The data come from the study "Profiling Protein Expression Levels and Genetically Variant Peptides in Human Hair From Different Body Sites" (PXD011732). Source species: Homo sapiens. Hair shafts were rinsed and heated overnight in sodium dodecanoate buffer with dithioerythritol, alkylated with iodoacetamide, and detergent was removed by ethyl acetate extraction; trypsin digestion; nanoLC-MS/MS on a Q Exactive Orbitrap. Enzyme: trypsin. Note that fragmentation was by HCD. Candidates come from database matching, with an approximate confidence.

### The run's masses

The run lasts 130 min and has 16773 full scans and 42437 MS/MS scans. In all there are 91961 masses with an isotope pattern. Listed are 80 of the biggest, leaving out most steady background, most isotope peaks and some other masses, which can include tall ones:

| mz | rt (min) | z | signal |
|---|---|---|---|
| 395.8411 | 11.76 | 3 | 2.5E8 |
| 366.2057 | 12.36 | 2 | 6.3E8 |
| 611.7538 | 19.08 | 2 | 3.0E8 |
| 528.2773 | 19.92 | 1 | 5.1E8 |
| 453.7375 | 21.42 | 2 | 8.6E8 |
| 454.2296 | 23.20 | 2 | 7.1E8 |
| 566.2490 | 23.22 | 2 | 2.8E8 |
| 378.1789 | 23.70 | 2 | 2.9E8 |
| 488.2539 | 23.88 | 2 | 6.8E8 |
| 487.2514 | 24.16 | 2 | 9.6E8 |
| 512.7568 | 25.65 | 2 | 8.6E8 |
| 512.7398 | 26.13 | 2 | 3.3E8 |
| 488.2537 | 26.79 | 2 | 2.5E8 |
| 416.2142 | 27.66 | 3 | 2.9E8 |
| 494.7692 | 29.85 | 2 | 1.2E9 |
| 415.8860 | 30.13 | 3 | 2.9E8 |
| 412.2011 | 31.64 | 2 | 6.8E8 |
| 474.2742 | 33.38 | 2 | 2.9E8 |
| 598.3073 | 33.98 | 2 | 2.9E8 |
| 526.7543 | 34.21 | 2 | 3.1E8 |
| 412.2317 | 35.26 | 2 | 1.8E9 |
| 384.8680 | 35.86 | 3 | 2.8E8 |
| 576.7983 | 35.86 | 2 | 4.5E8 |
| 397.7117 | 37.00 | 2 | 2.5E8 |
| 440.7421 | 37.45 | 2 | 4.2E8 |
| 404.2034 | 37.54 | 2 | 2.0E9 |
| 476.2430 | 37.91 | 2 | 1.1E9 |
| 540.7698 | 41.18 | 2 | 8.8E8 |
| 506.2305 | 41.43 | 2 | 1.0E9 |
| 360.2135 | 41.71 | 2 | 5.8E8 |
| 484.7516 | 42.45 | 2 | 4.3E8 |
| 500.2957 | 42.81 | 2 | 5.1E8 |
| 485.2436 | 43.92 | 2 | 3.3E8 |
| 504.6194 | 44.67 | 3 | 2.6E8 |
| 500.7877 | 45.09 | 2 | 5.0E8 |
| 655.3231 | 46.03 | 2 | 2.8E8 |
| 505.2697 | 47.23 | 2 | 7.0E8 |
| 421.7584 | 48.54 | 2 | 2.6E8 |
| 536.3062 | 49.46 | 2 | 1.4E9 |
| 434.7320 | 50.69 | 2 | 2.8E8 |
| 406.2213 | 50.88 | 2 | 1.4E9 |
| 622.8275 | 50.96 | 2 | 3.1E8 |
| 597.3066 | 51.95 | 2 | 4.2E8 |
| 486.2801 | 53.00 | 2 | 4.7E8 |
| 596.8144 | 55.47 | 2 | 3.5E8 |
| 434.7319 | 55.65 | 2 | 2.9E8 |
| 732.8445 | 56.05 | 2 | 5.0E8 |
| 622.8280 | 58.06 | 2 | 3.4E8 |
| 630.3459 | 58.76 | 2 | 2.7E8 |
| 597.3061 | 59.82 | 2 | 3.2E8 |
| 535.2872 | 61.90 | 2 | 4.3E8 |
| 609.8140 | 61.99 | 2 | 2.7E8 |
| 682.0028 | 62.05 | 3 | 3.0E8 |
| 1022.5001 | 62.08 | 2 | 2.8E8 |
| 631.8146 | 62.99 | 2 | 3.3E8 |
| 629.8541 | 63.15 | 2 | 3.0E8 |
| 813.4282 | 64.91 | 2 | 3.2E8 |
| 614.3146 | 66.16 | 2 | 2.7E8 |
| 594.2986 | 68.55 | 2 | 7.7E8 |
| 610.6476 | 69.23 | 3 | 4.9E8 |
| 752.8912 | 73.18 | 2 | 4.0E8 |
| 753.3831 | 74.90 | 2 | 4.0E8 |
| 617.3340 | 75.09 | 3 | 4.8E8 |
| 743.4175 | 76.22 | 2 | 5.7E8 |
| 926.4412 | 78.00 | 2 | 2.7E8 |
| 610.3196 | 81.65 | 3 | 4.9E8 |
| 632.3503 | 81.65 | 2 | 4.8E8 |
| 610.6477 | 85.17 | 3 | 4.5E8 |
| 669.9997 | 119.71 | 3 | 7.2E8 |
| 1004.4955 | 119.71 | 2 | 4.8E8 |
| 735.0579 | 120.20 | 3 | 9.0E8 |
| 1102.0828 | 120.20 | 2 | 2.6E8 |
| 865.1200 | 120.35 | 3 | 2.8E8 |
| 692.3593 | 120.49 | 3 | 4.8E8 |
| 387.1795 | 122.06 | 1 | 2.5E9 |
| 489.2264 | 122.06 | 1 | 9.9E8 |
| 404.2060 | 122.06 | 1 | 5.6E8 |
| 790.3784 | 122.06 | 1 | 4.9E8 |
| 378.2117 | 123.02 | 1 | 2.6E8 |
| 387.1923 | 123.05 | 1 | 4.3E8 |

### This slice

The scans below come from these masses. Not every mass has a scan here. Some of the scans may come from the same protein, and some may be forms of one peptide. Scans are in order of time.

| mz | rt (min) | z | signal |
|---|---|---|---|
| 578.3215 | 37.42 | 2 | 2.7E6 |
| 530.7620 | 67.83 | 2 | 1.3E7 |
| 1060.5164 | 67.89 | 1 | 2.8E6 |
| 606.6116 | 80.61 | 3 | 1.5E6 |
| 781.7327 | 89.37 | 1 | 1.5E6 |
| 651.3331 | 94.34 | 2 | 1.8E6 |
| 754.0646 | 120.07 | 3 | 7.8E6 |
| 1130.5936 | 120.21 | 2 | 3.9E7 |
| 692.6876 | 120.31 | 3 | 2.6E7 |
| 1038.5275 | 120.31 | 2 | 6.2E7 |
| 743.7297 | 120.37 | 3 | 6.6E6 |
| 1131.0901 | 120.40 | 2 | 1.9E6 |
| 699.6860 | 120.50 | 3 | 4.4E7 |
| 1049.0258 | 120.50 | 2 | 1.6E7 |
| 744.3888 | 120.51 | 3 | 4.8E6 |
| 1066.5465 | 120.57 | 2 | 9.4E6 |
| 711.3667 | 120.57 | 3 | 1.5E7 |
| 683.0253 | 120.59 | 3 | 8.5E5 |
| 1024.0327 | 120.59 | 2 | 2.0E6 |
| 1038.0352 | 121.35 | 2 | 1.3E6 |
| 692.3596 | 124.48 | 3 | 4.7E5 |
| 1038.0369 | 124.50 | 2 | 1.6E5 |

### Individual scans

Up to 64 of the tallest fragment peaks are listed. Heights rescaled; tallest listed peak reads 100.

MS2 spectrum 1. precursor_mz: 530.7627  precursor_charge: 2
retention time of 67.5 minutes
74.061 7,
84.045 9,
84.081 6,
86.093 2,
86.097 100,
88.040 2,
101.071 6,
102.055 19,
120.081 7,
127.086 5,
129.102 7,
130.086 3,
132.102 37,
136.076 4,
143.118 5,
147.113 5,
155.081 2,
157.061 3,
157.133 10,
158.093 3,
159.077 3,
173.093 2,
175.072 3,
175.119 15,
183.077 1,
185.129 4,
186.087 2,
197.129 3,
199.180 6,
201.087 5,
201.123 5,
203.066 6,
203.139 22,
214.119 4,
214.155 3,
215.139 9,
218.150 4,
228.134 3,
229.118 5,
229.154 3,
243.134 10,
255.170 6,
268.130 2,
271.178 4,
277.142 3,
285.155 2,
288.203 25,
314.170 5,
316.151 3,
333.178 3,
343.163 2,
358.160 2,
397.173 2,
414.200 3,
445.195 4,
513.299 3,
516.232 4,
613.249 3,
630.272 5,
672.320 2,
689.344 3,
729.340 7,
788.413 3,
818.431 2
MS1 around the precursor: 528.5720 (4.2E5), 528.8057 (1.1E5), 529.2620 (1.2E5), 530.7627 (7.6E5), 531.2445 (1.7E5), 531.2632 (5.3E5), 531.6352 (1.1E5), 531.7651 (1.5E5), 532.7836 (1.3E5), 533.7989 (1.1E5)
Sequence: SDLEANVEAL
Chance of being right: 0.99
Annotation:
132.10 → y1
203.14 → y2
203.07 → b2
316.15 → b3
445.20 → b4
516.23 → b5
630.27 → b6
729.34 → b7
185.13 → y2-H2O
314.17 → y3-H2O
613.25 → b6-NH3
175.07 → a2
158.09 → internal AN-CO
173.09 → internal EA-CO
183.08 → internal EA-H2O
186.09 → internal AN
201.09 → internal EA
201.12 → internal DL-CO
214.12 → internal NV
215.14 → internal LE-CO
229.12 → internal DL
243.13 → internal LE
285.16 → internal ANV
343.16 → internal NVE
358.16 → internal DLE
414.20 → internal EANV
84.05 → E-H2O immonium
86.10 → L/I immonium
88.04 → D immonium
102.06 → E immonium

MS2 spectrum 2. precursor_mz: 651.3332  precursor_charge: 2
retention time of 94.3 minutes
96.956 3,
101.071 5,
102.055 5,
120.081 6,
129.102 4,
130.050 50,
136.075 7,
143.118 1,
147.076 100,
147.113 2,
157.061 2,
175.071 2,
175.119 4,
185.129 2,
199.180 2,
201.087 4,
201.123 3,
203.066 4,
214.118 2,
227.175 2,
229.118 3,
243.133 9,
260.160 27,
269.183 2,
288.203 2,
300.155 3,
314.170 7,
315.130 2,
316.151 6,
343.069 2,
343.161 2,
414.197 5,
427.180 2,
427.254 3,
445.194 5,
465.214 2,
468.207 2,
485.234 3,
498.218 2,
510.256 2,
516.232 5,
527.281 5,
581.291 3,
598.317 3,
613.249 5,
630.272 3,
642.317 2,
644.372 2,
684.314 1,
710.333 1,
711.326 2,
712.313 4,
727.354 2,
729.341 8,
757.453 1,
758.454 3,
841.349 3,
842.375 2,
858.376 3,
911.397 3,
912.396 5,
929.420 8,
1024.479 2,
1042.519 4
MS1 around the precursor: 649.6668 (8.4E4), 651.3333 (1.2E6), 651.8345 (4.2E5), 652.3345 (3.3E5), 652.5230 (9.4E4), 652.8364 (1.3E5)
Relative to scan 1, this peptide measures about 241.14 Da heavier. Recurring here: scan 1's b2, b3, b4, b5, b6 and b7.
Sequence: SDLEANVEALIQ
Chance of being right: 0.99
Annotation:
147.08 → y1
260.16 → y2
203.07 → b2
316.15 → b3
445.19 → b4
516.23 → b5
630.27 → b6
729.34 → b7
858.38 → b8
929.42 → b9
130.05 → y1-NH3
243.13 → y2-NH3
427.25 → y4-NH3
427.18 → b4-H2O
498.22 → b5-H2O
613.25 → b6-NH3
711.33 → b7-H2O
712.31 → b7-NH3
841.35 → b8-NH3
912.40 → b9-NH3
175.07 → a2
185.13 → internal AL
199.18 → internal LI-CO
201.09 → internal EA
201.12 → internal DL-CO
214.12 → internal NV
227.18 → internal LI
229.12 → internal DL
300.16 → internal VEA
314.17 → internal LEA
315.13 → internal EAN
343.16 → internal NVE
414.20 → internal EANV
101.07 → Q immonium
102.06 → E immonium

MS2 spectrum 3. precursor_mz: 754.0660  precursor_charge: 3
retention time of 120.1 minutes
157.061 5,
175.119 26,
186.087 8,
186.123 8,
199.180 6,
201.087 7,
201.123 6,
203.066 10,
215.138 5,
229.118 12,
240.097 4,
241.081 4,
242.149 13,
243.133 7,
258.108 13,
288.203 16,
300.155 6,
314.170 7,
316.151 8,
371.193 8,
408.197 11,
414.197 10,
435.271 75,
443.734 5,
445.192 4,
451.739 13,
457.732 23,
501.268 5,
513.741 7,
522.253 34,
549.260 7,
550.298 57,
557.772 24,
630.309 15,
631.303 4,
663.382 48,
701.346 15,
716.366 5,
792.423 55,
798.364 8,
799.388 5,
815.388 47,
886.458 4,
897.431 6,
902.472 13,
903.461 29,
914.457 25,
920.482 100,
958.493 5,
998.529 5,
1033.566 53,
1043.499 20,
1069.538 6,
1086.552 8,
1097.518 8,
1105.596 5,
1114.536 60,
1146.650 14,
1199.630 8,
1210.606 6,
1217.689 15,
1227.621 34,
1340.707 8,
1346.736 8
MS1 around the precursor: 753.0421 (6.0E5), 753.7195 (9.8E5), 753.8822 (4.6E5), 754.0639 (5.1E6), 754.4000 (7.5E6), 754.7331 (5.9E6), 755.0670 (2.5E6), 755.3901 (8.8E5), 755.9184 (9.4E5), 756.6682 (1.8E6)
Sequence: (+57.02)-KSDLEANVEALIQEIDFLR
Chance of being right: 0.50
Also possible: K(+57.02)SDLEANVEALIQEIDFLR (prob. 0.35)
Annotation (first sequence):
175.12 → y1
288.20 → y2
435.27 → y3
550.30 → y4
663.38 → y5
792.42 → y6
920.48 → y7
1033.57 → y8
1146.65 → y9
1217.69 → y10
1346.74 → y11
186.12 → b1
501.27 → b4
630.31 → b5
701.35 → b6
815.39 → b7
408.20 → b7²⁺
914.46 → b8
457.73 → b8²⁺
1043.50 → b9
522.25 → b9²⁺
1114.54 → b10
557.77 → b10²⁺
1227.62 → b11
1340.71 → b12
902.47 → y7-H2O
903.46 → y7-NH3
451.74 → y7-H2O²⁺
798.36 → b7-NH3
897.43 → b8-NH3
513.74 → b9-NH3²⁺
1097.52 → b10-NH3
549.26 → b10-NH3²⁺
886.46 → a8
1199.63 → a11
186.09 → internal AN
201.09 → internal EA
201.12 → internal DL-CO
203.07 → internal SD
215.14 → internal LE-CO
229.12 → internal DL
240.10 → internal QE-H2O
242.15 → internal IQ
243.13 → internal LE
258.11 → internal QE
300.16 → internal VEA
314.17 → internal LEA
316.15 → internal SDL
371.19 → internal IQE
414.20 → internal EANV
445.19 → internal SDLE

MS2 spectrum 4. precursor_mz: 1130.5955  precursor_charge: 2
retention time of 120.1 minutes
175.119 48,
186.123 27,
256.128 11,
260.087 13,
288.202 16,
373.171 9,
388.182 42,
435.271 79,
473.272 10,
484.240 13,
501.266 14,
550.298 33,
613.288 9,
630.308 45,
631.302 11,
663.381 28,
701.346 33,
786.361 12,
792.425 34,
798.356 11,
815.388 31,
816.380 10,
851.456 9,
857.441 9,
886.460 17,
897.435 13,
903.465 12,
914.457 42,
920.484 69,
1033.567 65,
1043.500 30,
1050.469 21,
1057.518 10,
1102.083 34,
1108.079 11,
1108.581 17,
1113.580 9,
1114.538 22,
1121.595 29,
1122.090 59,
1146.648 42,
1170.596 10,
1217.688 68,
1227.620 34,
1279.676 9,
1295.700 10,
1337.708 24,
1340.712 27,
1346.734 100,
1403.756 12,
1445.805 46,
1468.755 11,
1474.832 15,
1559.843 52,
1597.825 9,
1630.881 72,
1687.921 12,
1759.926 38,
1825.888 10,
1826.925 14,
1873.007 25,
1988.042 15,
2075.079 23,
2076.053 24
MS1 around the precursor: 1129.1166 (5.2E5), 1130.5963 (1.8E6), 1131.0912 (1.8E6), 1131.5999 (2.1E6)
Sequence: (+57.02)-KSDLEANVEALIQEIDFLR
Chance of being right: 0.85
Also possible: K(+57.02)SDLEANVEALIQEIDFLR (prob. 0.05)
Annotation (first sequence):
175.12 → y1
288.20 → y2
435.27 → y3
550.30 → y4
663.38 → y5
792.43 → y6
920.48 → y7
1033.57 → y8
1146.65 → y9
1217.69 → y10
1346.73 → y11
1445.81 → y12
1559.84 → y13
1630.88 → y14
1759.93 → y15
1873.01 → y16
1988.04 → y17
2075.08 → y18
186.12 → b1
388.18 → b3
501.27 → b4
630.31 → b5
701.35 → b6
815.39 → b7
914.46 → b8
1043.50 → b9
1114.54 → b10
1227.62 → b11
1340.71 → b12
1468.76 → b13
903.47 → y7-NH3
256.13 → b2-NH3
484.24 → b4-NH3
613.29 → b5-NH3
798.36 → b7-NH3
897.44 → b8-NH3
473.27 → a4
886.46 → a8
1121.60 → p-H2O²⁺
1122.09 → p-NH3²⁺

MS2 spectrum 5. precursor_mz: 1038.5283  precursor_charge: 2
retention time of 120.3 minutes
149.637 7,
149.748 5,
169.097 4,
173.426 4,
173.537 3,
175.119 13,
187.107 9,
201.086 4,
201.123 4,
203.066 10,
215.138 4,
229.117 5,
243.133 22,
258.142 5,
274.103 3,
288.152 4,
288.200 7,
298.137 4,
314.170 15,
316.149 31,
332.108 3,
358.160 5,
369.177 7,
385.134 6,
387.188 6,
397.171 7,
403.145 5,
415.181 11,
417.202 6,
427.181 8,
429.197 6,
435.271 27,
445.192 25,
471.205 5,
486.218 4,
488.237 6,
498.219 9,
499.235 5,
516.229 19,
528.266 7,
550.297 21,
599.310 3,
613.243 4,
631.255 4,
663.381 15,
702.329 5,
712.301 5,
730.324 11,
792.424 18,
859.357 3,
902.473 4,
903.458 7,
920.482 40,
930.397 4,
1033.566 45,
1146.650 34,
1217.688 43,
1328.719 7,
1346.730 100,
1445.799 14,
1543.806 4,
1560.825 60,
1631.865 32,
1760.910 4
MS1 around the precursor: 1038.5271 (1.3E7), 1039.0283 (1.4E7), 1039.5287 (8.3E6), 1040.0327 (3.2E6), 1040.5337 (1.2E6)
Against scan 4, the neutral mass is about 184.13 Da lighter. Recurring here: that scan's y5, y6, y7, y8, y9, y10, y11 and y12. Shifted by that mass: scan 4's b7 to 631.26 (b6 here), b8 to 730.32 (b7 here), b10 to 930.40 (b9 here).
Sequence: SDLEAN(+0.98)VEALIQEIDFLR
Chance of being right: 0.99
Annotation:
175.12 → y1
288.20 → y2
435.27 → y3
550.30 → y4
663.38 → y5
792.42 → y6
920.48 → y7
1033.57 → y8
1146.65 → y9
1217.69 → y10
1346.73 → y11
1445.80 → y12
1560.83 → y13
1631.87 → y14
1760.91 → y15
203.07 → b2
316.15 → b3
445.19 → b4
516.23 → b5
631.26 → b6
730.32 → b7
930.40 → b9
902.47 → y7-H2O
903.46 → y7-NH3
1328.72 → y11-H2O
1543.81 → y13-NH3
298.14 → b3-H2O
427.18 → b4-H2O
498.22 → b5-H2O
613.24 → b6-H2O
288.15 → a3
488.24 → a5
702.33 → a7
201.09 → internal EA
201.12 → internal DL-CO
215.14 → internal LE-CO
229.12 → internal DL
243.13 → internal LE
314.17 → internal LEA
358.16 → internal DLE
415.18 → internal EAN(+0.98)V
429.20 → internal DLEA
486.22 → internal QEID

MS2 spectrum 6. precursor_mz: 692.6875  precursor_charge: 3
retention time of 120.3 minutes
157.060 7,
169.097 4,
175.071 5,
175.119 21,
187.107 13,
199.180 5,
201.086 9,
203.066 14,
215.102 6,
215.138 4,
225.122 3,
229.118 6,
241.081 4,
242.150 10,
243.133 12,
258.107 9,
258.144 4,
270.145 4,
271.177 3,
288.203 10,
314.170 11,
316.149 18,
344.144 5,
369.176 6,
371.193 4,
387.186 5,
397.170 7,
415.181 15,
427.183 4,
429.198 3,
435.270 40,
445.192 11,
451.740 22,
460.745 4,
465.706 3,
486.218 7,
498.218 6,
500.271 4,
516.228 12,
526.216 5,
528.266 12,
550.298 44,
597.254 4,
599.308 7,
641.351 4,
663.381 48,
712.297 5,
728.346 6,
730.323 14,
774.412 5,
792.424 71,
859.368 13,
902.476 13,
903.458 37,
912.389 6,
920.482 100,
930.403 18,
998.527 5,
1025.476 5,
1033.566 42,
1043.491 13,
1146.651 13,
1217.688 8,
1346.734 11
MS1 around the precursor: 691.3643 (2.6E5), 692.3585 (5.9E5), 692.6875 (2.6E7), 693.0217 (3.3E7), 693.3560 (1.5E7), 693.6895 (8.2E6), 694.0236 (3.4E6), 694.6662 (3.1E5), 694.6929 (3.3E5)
Same neutral mass as scan 5, at another charge and at about the same time. Shared peaks include that scan's y4, y5, y6, y7, y8, y9, y10 and y11.
Sequence: SDLEAN(+0.98)VEALIQEIDFLR
Chance of being right: 0.95
Annotation:
175.12 → y1
288.20 → y2
435.27 → y3
550.30 → y4
663.38 → y5
792.42 → y6
920.48 → y7
460.75 → y7²⁺
1033.57 → y8
1146.65 → y9
1217.69 → y10
1346.73 → y11
203.07 → b2
316.15 → b3
445.19 → b4
516.23 → b5
730.32 → b7
859.37 → b8
930.40 → b9
1043.49 → b10
271.18 → y2-NH3
774.41 → y6-H2O
902.48 → y7-H2O
903.46 → y7-NH3
451.74 → y7-H2O²⁺
427.18 → b4-H2O
498.22 → b5-H2O
912.39 → b9-H2O
1025.48 → b10-H2O
175.07 → a2
187.11 → internal N(+0.98)V-CO
201.09 → internal EA
215.10 → internal N(+0.98)V
215.14 → internal LE-CO
225.12 → internal LE-H2O
229.12 → internal DL
242.15 → internal IQ
243.13 → internal LE
258.11 → internal QE
314.17 → internal LEA
344.14 → internal N(+0.98)VE
371.19 → internal IQE
415.18 → internal EAN(+0.98)V
429.20 → internal DLEA
486.22 → internal QEID

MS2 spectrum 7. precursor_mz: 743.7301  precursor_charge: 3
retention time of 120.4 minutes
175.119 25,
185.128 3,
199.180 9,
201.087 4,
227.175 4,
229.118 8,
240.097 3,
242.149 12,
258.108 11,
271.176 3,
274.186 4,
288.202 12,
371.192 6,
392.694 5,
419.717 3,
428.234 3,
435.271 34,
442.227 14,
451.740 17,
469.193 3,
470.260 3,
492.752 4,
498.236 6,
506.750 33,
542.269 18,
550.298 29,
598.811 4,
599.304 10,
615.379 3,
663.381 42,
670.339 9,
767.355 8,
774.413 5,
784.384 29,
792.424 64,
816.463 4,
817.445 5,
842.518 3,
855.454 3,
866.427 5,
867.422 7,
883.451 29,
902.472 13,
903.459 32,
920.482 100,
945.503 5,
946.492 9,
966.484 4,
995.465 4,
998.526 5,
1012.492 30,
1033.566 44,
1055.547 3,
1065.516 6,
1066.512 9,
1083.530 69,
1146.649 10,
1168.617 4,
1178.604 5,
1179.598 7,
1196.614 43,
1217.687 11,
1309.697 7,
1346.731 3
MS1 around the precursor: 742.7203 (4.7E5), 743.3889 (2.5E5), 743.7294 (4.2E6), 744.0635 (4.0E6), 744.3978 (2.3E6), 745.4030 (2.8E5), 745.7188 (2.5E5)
Against scan 4, the neutral mass is about 31.01 Da lighter. Recurring here: scan 4's y4, y5, y6, y7, y8, y9, y10 and y11. Moved by the same mass: that scan's b4 to 470.26, b5 to 599.30, b6 to 670.34, b7 to 784.38, b8 to 883.45.
Sequence: (+26.02)-KSDLEANVEALIQEIDFLR
Chance of being right: 0.80
Annotation:
175.12 → y1
288.20 → y2
435.27 → y3
550.30 → y4
663.38 → y5
792.42 → y6
920.48 → y7
1033.57 → y8
1146.65 → y9
1217.69 → y10
1346.73 → y11
242.15 → b2
470.26 → b4
599.30 → b5
670.34 → b6
784.38 → b7
392.69 → b7²⁺
883.45 → b8
442.23 → b8²⁺
1012.49 → b9
506.75 → b9²⁺
1083.53 → b10
542.27 → b10²⁺
1196.61 → b11
598.81 → b11²⁺
1309.70 → b12
271.18 → y2-NH3
774.41 → y6-H2O
902.47 → y7-H2O
903.46 → y7-NH3
451.74 → y7-H2O²⁺
767.36 → b7-NH3
866.43 → b8-NH3
995.47 → b9-NH3
498.24 → b9-NH3²⁺
1065.52 → b10-H2O
1066.51 → b10-NH3
1178.60 → b11-H2O
855.45 → a8
1168.62 → a11
185.13 → internal AL
199.18 → internal LI-CO
201.09 → internal EA
227.18 → internal LI
229.12 → internal DL
240.10 → internal QE-H2O
258.11 → internal QE
371.19 → internal IQE

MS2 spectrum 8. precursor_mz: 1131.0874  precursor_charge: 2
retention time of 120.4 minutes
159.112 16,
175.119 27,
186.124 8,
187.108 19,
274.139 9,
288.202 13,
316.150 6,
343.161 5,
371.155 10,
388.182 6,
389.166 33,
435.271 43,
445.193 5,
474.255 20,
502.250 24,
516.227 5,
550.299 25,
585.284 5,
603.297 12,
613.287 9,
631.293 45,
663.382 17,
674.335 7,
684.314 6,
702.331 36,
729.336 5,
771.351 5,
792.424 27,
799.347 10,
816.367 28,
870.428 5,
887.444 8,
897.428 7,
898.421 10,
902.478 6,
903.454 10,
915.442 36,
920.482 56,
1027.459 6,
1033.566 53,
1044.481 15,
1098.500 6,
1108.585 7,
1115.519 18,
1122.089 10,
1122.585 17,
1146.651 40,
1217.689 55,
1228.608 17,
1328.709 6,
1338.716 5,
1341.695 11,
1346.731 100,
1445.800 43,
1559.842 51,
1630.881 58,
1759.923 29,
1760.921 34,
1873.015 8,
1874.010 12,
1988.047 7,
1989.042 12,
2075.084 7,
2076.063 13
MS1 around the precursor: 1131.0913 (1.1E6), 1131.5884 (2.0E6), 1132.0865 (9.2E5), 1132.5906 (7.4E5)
Sequence: (+58.01)-KSDLEANVEALIQEIDFLR
Chance of being right: 0.35
Also possible: K(+58.01)SDLEANVEALIQEIDFLR (prob. 0.35)
Annotation (first sequence):
175.12 → y1
288.20 → y2
435.27 → y3
550.30 → y4
663.38 → y5
792.42 → y6
920.48 → y7
1033.57 → y8
1146.65 → y9
1217.69 → y10
1346.73 → y11
1445.80 → y12
1559.84 → y13
1630.88 → y14
1759.92 → y15
1873.02 → y16
1988.05 → y17
187.11 → b1
274.14 → b2
389.17 → b3
502.25 → b4
631.29 → b5
702.33 → b6
816.37 → b7
915.44 → b8
1044.48 → b9
1115.52 → b10
1228.61 → b11
1341.70 → b12
902.48 → y7-H2O
903.45 → y7-NH3
1328.71 → y11-H2O
371.16 → b3-H2O
613.29 → b5-H2O
684.31 → b6-H2O
799.35 → b7-NH3
897.43 → b8-H2O
898.42 → b8-NH3
1027.46 → b9-NH3
1098.50 → b10-NH3
159.11 → a1
474.26 → a4
603.30 → a5
674.34 → a6
887.44 → a8
1122.09 → p-H2O²⁺
316.15 → internal SDL
343.16 → internal NVE
445.19 → internal SDLE
1122.59 → p-H2O²⁺ M+1
1760.92 → y15 M+1
1874.01 → y16 M+1
1989.04 → y17 M+1

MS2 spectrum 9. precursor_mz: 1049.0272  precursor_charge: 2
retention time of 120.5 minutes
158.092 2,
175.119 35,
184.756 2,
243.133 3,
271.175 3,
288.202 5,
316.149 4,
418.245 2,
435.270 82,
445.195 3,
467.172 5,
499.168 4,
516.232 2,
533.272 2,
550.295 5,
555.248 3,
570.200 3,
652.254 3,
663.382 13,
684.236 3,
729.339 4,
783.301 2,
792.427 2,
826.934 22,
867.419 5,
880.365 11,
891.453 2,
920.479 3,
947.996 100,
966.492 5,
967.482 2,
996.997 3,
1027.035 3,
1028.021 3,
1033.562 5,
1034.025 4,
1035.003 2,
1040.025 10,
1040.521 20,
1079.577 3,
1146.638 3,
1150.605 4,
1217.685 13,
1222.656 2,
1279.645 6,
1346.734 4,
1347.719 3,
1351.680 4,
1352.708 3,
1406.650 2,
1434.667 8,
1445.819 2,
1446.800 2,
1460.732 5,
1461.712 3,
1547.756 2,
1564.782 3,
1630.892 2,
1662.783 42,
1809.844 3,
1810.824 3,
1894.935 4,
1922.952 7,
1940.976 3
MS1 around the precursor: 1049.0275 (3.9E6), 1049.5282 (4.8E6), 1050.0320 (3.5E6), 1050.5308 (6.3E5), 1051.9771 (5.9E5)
Against scan 5, the neutral mass is about 21.00 Da heavier. Recurring here: scan 5's y4, y5, y6, y7, y8, y9, y10 and y11. Shifted by that mass: that scan's b6 to 652.25.
Sequence: SDLEANVEALIQEIDFLR with a sodium ion in place of a proton (+21.982 Da); the site is not settled
Chance of being right: 0.90
Annotation:
175.12 → y1
288.20 → y2
435.27 → y3
550.30 → y4
663.38 → y5
792.43 → y6
920.48 → y7
1033.56 → y8
1146.64 → y9
1217.69 → y10
1346.73 → y11
1630.89 → y14
891.45 → y15²⁺
948.00 → y16²⁺
316.15 → b3
467.17 → b4
652.25 → b6
880.37 → b8
1434.67 → b13
1547.76 → b14
1662.78 → b15
1809.84 → b16
1922.95 → b17
158.09 → y1-NH3
271.18 → y2-NH3
418.25 → y3-NH3
533.27 → y4-NH3
997.00 → y17-NH3²⁺
1894.94 → a17
1040.03 → p-H2O²⁺
1040.52 → p-NH3²⁺
243.13 → internal EI

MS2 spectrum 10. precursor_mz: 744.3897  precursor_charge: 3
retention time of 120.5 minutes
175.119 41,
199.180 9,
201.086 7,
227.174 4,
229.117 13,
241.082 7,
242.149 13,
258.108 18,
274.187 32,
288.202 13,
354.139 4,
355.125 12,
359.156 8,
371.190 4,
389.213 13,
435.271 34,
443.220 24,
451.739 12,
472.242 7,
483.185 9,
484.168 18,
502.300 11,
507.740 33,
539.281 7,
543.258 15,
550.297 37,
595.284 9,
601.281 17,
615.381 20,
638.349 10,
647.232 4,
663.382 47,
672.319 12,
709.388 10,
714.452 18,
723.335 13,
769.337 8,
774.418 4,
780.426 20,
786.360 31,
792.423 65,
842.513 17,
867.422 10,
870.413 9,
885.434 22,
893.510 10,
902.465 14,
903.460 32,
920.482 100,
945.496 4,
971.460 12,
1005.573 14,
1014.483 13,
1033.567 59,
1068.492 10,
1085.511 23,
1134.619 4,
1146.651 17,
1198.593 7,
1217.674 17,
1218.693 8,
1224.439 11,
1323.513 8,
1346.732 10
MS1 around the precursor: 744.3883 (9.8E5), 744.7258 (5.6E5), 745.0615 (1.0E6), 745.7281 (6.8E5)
Relative to scan 4, the neutral mass is about 29.03 Da lighter. Shared peaks include that scan's y3, y4, y5, y6, y7, y8, y9 and y11. Shifted by that mass: scan 4's b3 to 359.16, b4 to 472.24, b5 to 601.28, b6 to 672.32, b7 to 786.36.
Sequence: (+27.99)-KSDLEANVEALIQEIDFLR
Chance of being right: 0.70
Also possible: KS(+27.99)DLEANVEALIQEIDFLR (prob. 0.15); K(+27.99)SDLEANVEALIQEIDFLR (prob. 0.05)
Annotation (first sequence):
175.12 → y1
288.20 → y2
435.27 → y3
550.30 → y4
663.38 → y5
792.42 → y6
920.48 → y7
1033.57 → y8
1146.65 → y9
1346.73 → y11
780.43 → y13²⁺
359.16 → b3
472.24 → b4
601.28 → b5
672.32 → b6
786.36 → b7
885.43 → b8
443.22 → b8²⁺
507.74 → b9²⁺
1085.51 → b10
543.26 → b10²⁺
1198.59 → b11
774.42 → y6-H2O
902.47 → y7-H2O
903.46 → y7-NH3
451.74 → y7-H2O²⁺
769.34 → b7-NH3
867.42 → b8-H2O
1068.49 → b10-NH3
199.18 → internal LI-CO
201.09 → internal EA
227.17 → internal LI
229.12 → internal DL
242.15 → internal IQ
258.11 → internal QE
371.19 → internal IQE

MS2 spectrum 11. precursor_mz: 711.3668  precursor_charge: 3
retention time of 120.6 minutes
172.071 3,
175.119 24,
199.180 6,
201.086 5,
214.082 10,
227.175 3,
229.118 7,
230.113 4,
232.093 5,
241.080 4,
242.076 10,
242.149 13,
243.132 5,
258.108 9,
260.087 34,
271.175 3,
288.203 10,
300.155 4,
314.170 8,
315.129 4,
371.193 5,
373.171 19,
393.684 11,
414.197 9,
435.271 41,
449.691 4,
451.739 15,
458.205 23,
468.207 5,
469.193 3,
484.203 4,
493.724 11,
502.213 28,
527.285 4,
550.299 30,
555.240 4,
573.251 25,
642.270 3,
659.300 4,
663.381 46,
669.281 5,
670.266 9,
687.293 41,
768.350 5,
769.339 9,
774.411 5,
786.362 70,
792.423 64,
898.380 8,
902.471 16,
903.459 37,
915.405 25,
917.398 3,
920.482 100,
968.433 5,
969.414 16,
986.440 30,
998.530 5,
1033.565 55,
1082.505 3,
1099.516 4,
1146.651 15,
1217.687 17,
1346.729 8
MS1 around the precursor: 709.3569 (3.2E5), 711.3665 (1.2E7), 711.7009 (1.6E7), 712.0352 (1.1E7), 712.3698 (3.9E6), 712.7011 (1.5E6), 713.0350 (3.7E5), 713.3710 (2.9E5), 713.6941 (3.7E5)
Sequence: SD(+57.02)LEANVEALIQEIDFLR
Chance of being right: 0.50
Also possible: (+57.02)-SDLEANVEALIQEIDFLR (prob. 0.20)
Annotation (first sequence):
175.12 → y1
288.20 → y2
435.27 → y3
550.30 → y4
663.38 → y5
792.42 → y6
920.48 → y7
1033.57 → y8
1146.65 → y9
1217.69 → y10
1346.73 → y11
260.09 → b2
373.17 → b3
502.21 → b4
573.25 → b5
687.29 → b6
786.36 → b7
915.41 → b8
986.44 → b9
1099.52 → b10
271.18 → y2-NH3
774.41 → y6-H2O
902.47 → y7-H2O
903.46 → y7-NH3
451.74 → y7-H2O²⁺
242.08 → b2-H2O
484.20 → b4-H2O
555.24 → b5-H2O
669.28 → b6-H2O
670.27 → b6-NH3
768.35 → b7-H2O
769.34 → b7-NH3
898.38 → b8-NH3
968.43 → b9-H2O
969.41 → b9-NH3
1082.51 → b10-NH3
232.09 → a2
659.30 → a6
199.18 → internal LI-CO
201.09 → internal EA
227.18 → internal LI
229.12 → internal VE
230.11 → internal QE-CO
242.15 → internal IQ
243.13 → internal LE
258.11 → internal QE
300.16 → internal VEA
314.17 → internal LEA
315.13 → internal EAN
371.19 → internal IQE
414.20 → internal EANV

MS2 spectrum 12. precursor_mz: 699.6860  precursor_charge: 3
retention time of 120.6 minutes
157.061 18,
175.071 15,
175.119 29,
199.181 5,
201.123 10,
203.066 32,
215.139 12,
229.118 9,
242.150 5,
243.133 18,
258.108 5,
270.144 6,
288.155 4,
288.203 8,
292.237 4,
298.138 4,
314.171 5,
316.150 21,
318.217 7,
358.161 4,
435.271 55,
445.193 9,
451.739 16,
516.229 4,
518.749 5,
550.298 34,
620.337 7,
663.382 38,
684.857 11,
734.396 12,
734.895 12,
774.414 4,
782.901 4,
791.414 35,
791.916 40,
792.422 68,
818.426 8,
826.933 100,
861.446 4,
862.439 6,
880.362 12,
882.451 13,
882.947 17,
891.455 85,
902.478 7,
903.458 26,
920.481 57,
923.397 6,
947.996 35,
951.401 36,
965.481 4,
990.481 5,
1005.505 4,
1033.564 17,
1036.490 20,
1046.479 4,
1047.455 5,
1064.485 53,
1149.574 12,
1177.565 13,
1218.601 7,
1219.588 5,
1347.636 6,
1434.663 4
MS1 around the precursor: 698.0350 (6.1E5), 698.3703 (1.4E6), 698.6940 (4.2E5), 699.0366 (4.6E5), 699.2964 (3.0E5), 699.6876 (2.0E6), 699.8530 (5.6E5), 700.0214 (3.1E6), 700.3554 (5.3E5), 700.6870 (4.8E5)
Same neutral mass as scan 9, at another charge and at about the same time. A modification may sit on another residue here, which would move the fragments between the two sites. Shared peaks include that scan's y3, y4, y5, y6, y7, y8, y15²⁺ and y16²⁺.
Sequence: SDLEANVEALIQEIDFLR + a sodium ion in place of a proton (+21.982 Da) (site open)
Chance of being right: 0.90
Annotation:
175.12 → y1
288.20 → y2
435.27 → y3
550.30 → y4
663.38 → y5
792.42 → y6
920.48 → y7
1033.56 → y8
684.86 → y11²⁺
734.40 → y12²⁺
791.41 → y13²⁺
826.93 → y14²⁺
891.46 → y15²⁺
948.00 → y16²⁺
1005.51 → y17²⁺
203.07 → b2
316.15 → b3
445.19 → b4
516.23 → b5
880.36 → b8
951.40 → b9
1064.49 → b10
1177.57 → b11
1434.66 → b13
774.41 → y6-H2O
902.48 → y7-H2O
903.46 → y7-NH3
451.74 → y7-H2O²⁺
782.90 → y13-NH3²⁺
818.43 → y14-NH3²⁺
882.45 → y15-H2O²⁺
882.95 → y15-NH3²⁺
298.14 → b3-H2O
1046.48 → b10-H2O
1047.46 → b10-NH3
175.07 → a2
288.16 → a3
1036.49 → a10
1149.57 → a11
201.12 → internal DL-CO
215.14 → internal LE-CO
229.12 → internal DL
242.15 → internal IQ
243.13 → internal LE
258.11 → internal QE
314.17 → internal LEA
358.16 → internal DLE
734.90 → y12²⁺ M+1
791.92 → y13²⁺ M+1

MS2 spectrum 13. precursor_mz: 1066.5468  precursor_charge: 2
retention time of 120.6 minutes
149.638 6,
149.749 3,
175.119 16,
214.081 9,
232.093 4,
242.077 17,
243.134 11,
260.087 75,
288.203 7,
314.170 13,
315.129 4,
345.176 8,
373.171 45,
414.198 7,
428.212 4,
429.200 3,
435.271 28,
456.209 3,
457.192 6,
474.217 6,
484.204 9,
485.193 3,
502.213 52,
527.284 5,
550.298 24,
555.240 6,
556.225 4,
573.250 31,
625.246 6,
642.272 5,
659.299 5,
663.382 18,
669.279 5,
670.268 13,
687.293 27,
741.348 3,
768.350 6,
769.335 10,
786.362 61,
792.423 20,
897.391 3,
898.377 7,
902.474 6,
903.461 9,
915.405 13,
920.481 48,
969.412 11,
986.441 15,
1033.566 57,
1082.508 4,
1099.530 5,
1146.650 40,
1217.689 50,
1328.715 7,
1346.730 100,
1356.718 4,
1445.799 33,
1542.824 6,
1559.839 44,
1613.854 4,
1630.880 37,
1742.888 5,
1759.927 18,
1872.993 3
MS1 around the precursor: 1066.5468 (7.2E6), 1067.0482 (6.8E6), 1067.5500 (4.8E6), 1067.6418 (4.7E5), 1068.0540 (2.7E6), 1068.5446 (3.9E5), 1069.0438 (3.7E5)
Against scan 9, this peptide measures about 35.04 Da heavier. The peaks in common include scan 9's y5, y6, y7, y8, y9, y10, y11 and y14. Shifted by that mass: that scan's b4 to 502.21, b6 to 687.29, b8 to 915.41.
Sequence: SD(+57.02)LEANVEALIQEIDFLR
Chance of being right: 0.60
Also possible: (+57.02)-SDLEANVEALIQEIDFLR (prob. 0.05)
Annotation (first sequence):
175.12 → y1
288.20 → y2
435.27 → y3
550.30 → y4
663.38 → y5
792.42 → y6
920.48 → y7
1033.57 → y8
1146.65 → y9
1217.69 → y10
1346.73 → y11
1445.80 → y12
1559.84 → y13
1630.88 → y14
1759.93 → y15
1872.99 → y16
260.09 → b2
373.17 → b3
502.21 → b4
573.25 → b5
687.29 → b6
786.36 → b7
915.41 → b8
986.44 → b9
1099.53 → b10
902.47 → y7-H2O
903.46 → y7-NH3
1328.72 → y11-H2O
1542.82 → y13-NH3
1613.85 → y14-NH3
1742.89 → y15-NH3
242.08 → b2-H2O
484.20 → b4-H2O
555.24 → b5-H2O
669.28 → b6-H2O
670.27 → b6-NH3
768.35 → b7-H2O
769.34 → b7-NH3
897.39 → b8-H2O
898.38 → b8-NH3
969.41 → b9-NH3
1082.51 → b10-NH3
232.09 → a2
345.18 → a3
474.22 → a4
659.30 → a6
243.13 → internal LE
314.17 → internal LEA
315.13 → internal EAN
414.20 → internal EANV
428.21 → internal LEAN

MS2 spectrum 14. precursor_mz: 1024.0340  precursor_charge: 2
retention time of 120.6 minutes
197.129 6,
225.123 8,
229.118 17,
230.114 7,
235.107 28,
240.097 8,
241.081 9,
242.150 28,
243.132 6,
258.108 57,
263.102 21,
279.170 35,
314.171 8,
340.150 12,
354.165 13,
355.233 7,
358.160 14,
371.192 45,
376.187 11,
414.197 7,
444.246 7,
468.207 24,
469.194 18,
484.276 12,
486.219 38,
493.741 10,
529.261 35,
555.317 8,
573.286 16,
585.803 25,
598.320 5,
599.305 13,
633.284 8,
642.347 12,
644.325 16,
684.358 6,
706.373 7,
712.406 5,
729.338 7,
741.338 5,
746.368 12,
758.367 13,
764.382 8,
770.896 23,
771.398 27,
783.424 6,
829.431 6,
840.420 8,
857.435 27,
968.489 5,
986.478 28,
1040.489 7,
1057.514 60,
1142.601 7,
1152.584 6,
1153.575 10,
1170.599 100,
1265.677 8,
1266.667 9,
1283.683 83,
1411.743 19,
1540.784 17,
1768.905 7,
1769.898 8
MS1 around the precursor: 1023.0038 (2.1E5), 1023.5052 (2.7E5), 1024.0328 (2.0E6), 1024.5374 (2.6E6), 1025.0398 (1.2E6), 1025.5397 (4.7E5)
Sequence: KSDLEANVEALIQEIDFL
Chance of being right: 0.99
Annotation:
279.17 → y2
764.38 → y6
444.25 → b4
573.29 → b5
644.33 → b6
758.37 → b7
857.44 → b8
986.48 → b9
493.74 → b9²⁺
1057.51 → b10
529.26 → b10²⁺
1170.60 → b11
585.80 → b11²⁺
1283.68 → b12
642.35 → b12²⁺
1411.74 → b13
706.37 → b13²⁺
1540.78 → b14
770.90 → b14²⁺
1768.91 → b16
376.19 → y3-H2O
746.37 → y6-H2O
741.34 → b7-NH3
1040.49 → b10-NH3
1152.58 → b11-H2O
1153.58 → b11-NH3
1265.68 → b12-H2O
1266.67 → b12-NH3
1142.60 → a11
225.12 → internal LE-H2O
229.12 → internal DL
230.11 → internal QE-CO
235.11 → internal DF-CO
240.10 → internal QE-H2O
242.15 → internal IQ
243.13 → internal LE
258.11 → internal QE
263.10 → internal DF
314.17 → internal LEA
340.15 → internal DLE-H2O
355.23 → internal LIQ
358.16 → internal DLE
371.19 → internal IQE
414.20 → internal EANV
484.28 → internal LIQE
486.22 → internal QEID
771.40 → b14²⁺ M+1
1769.90 → b16 M+1

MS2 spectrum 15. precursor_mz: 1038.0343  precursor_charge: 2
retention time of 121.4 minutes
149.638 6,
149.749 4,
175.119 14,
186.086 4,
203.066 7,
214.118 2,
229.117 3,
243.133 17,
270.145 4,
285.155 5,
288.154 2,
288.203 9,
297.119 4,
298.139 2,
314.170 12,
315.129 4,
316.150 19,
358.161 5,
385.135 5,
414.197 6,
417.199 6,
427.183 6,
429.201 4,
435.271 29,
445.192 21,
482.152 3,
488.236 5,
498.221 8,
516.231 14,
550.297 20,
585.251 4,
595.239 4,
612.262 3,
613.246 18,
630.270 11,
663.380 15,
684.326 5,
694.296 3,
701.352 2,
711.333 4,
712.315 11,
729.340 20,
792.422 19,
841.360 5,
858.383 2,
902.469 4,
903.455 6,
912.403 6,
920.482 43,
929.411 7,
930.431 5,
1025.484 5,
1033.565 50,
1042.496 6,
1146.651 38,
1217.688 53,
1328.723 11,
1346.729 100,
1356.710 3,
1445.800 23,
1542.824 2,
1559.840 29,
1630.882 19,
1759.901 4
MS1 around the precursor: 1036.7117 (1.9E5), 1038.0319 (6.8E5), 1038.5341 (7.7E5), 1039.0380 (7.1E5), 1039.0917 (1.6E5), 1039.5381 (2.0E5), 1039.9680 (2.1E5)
Compared with scan 6, the neutral mass is about 0.99 Da lighter. Recurring here: that scan's y4, y5, y6, y7, y8, y9, y10 and y11. Moved by the same mass: that scan's b7 to 729.34, b8 to 858.38, b9 to 929.41, b10 to 1042.50.
Sequence: SDLEANVEALIQEIDFLR
Chance of being right: 0.99
Annotation:
175.12 → y1
288.20 → y2
435.27 → y3
550.30 → y4
663.38 → y5
792.42 → y6
920.48 → y7
1033.57 → y8
1146.65 → y9
1217.69 → y10
1346.73 → y11
1445.80 → y12
1559.84 → y13
1630.88 → y14
203.07 → b2
316.15 → b3
445.19 → b4
516.23 → b5
630.27 → b6
729.34 → b7
858.38 → b8
929.41 → b9
1042.50 → b10
902.47 → y7-H2O
903.46 → y7-NH3
1328.72 → y11-H2O
1542.82 → y13-NH3
298.14 → b3-H2O
427.18 → b4-H2O
498.22 → b5-H2O
612.26 → b6-H2O
613.25 → b6-NH3
711.33 → b7-H2O
712.32 → b7-NH3
841.36 → b8-NH3
1025.48 → b10-NH3
288.15 → a3
417.20 → a4
488.24 → a5
186.09 → internal AN
214.12 → internal NV
229.12 → internal DL
243.13 → internal LE
285.16 → internal ANV
297.12 → internal EAN-H2O
314.17 → internal LEA
315.13 → internal EAN
358.16 → internal DLE
414.20 → internal EANV
429.20 → internal DLEA

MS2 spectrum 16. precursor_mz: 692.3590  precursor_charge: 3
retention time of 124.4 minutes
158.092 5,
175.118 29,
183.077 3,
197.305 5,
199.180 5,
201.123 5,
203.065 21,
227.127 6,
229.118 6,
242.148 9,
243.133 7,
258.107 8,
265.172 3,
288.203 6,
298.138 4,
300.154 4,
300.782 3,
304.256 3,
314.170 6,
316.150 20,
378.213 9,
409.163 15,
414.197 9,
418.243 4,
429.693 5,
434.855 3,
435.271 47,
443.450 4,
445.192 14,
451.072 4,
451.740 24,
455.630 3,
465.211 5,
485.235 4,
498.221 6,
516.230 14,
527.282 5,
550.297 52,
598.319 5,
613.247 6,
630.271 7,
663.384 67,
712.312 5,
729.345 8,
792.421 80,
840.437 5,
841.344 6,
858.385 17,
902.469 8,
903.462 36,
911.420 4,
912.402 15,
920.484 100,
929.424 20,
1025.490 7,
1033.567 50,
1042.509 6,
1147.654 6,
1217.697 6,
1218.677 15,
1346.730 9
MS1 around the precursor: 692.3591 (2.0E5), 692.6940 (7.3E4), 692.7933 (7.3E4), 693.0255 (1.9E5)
Same neutral mass as scan 15, at another charge, but 3 min later. Shared peaks include that scan's y3, y4, y5, y6, y7, y8, y10 and y11.
Sequence: SDLEANVEALIQEIDFLR
Chance of being right: 0.99
Annotation:
175.12 → y1
288.20 → y2
435.27 → y3
550.30 → y4
663.38 → y5
792.42 → y6
920.48 → y7
1033.57 → y8
1217.70 → y10
1346.73 → y11
203.07 → b2
316.15 → b3
445.19 → b4
516.23 → b5
630.27 → b6
729.35 → b7
858.39 → b8
929.42 → b9
1042.51 → b10
158.09 → y1-NH3
418.24 → y3-NH3
902.47 → y7-H2O
903.46 → y7-NH3
451.74 → y7-H2O²⁺
298.14 → b3-H2O
498.22 → b5-H2O
613.25 → b6-NH3
712.31 → b7-NH3
841.34 → b8-NH3
911.42 → b9-H2O
912.40 → b9-NH3
1025.49 → b10-NH3
201.12 → internal DL-CO
229.12 → internal DL
242.15 → internal IQ
243.13 → internal LE
258.11 → internal QE
300.15 → internal VEA
314.17 → internal LEA
414.20 → internal EANV

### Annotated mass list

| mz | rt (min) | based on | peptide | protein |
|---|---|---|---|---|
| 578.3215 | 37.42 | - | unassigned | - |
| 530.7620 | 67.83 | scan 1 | SDLEANVEAL | KRT86 (or a close relative) |
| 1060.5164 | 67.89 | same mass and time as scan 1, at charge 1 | SDLEANVEAL | KRT86 (or a close relative) |
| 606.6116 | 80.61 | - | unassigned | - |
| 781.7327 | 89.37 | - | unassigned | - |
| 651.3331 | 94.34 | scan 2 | SDLEANVEALIQ | KRT86 (or a close relative) |
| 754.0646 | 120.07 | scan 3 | (+57.02)-KSDLEANVEALIQEIDFLR (site uncertain) | KRT86 (or a close relative) |
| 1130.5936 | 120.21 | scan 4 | (+57.02)-KSDLEANVEALIQEIDFLR (site uncertain) | KRT86 (or a close relative) |
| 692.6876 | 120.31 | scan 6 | SDLEAN(+0.98)VEALIQEIDFLR | KRT86 (or a close relative) |
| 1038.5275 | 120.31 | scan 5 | SDLEAN(+0.98)VEALIQEIDFLR | KRT86 (or a close relative) |
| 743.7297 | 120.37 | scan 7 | (+26.02)-KSDLEANVEALIQEIDFLR (uncertain) | KRT86 (or a close relative), if the peptide is right |
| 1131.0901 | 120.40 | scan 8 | (+58.01)-KSDLEANVEALIQEIDFLR (only a guess) | KRT86 (or a close relative), if the peptide is right |
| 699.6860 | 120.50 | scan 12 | SDLEANVEALIQEIDFLR and a sodium ion in place of a proton (+21.982 Da), position not fixed by the fragments | KRT86 (or a close relative) |
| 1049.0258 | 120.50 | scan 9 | SDLEANVEALIQEIDFLR, carrying a sodium ion in place of a proton (+21.982 Da) at an undetermined site | KRT86 (or a close relative) |
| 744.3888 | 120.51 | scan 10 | (+27.99)-KSDLEANVEALIQEIDFLR (site uncertain) | KRT86 (or a close relative) |
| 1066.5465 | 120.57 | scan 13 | SD(+57.02)LEANVEALIQEIDFLR (uncertain) | KRT86 (or a close relative), if the peptide is right |
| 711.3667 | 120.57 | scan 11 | SD(+57.02)LEANVEALIQEIDFLR (only a guess) | KRT86 (or a close relative), if the peptide is right |
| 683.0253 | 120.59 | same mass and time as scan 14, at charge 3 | KSDLEANVEALIQEIDFL | KRT86 (or a close relative) |
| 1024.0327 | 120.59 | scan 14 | KSDLEANVEALIQEIDFL | KRT86 (or a close relative) |
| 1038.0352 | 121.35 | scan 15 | SDLEANVEALIQEIDFLR | KRT86 (or a close relative) |
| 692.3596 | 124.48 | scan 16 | SDLEANVEALIQEIDFLR | KRT86 (or a close relative) |
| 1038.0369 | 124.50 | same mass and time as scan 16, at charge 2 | SDLEANVEALIQEIDFLR | KRT86 (or a close relative) |

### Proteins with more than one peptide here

- Scans 1, 2, 3, 4, 5, 6, 9, 10, 12, 14, 15 and 16: 5 peptides of Keratin, type II cuticular Hb6 (KRT86, O43790). These scans cover residues 222-240 of its 486 residues. Each could also come from a close relative. Scans 7, 8, 11 and 13 may belong here too.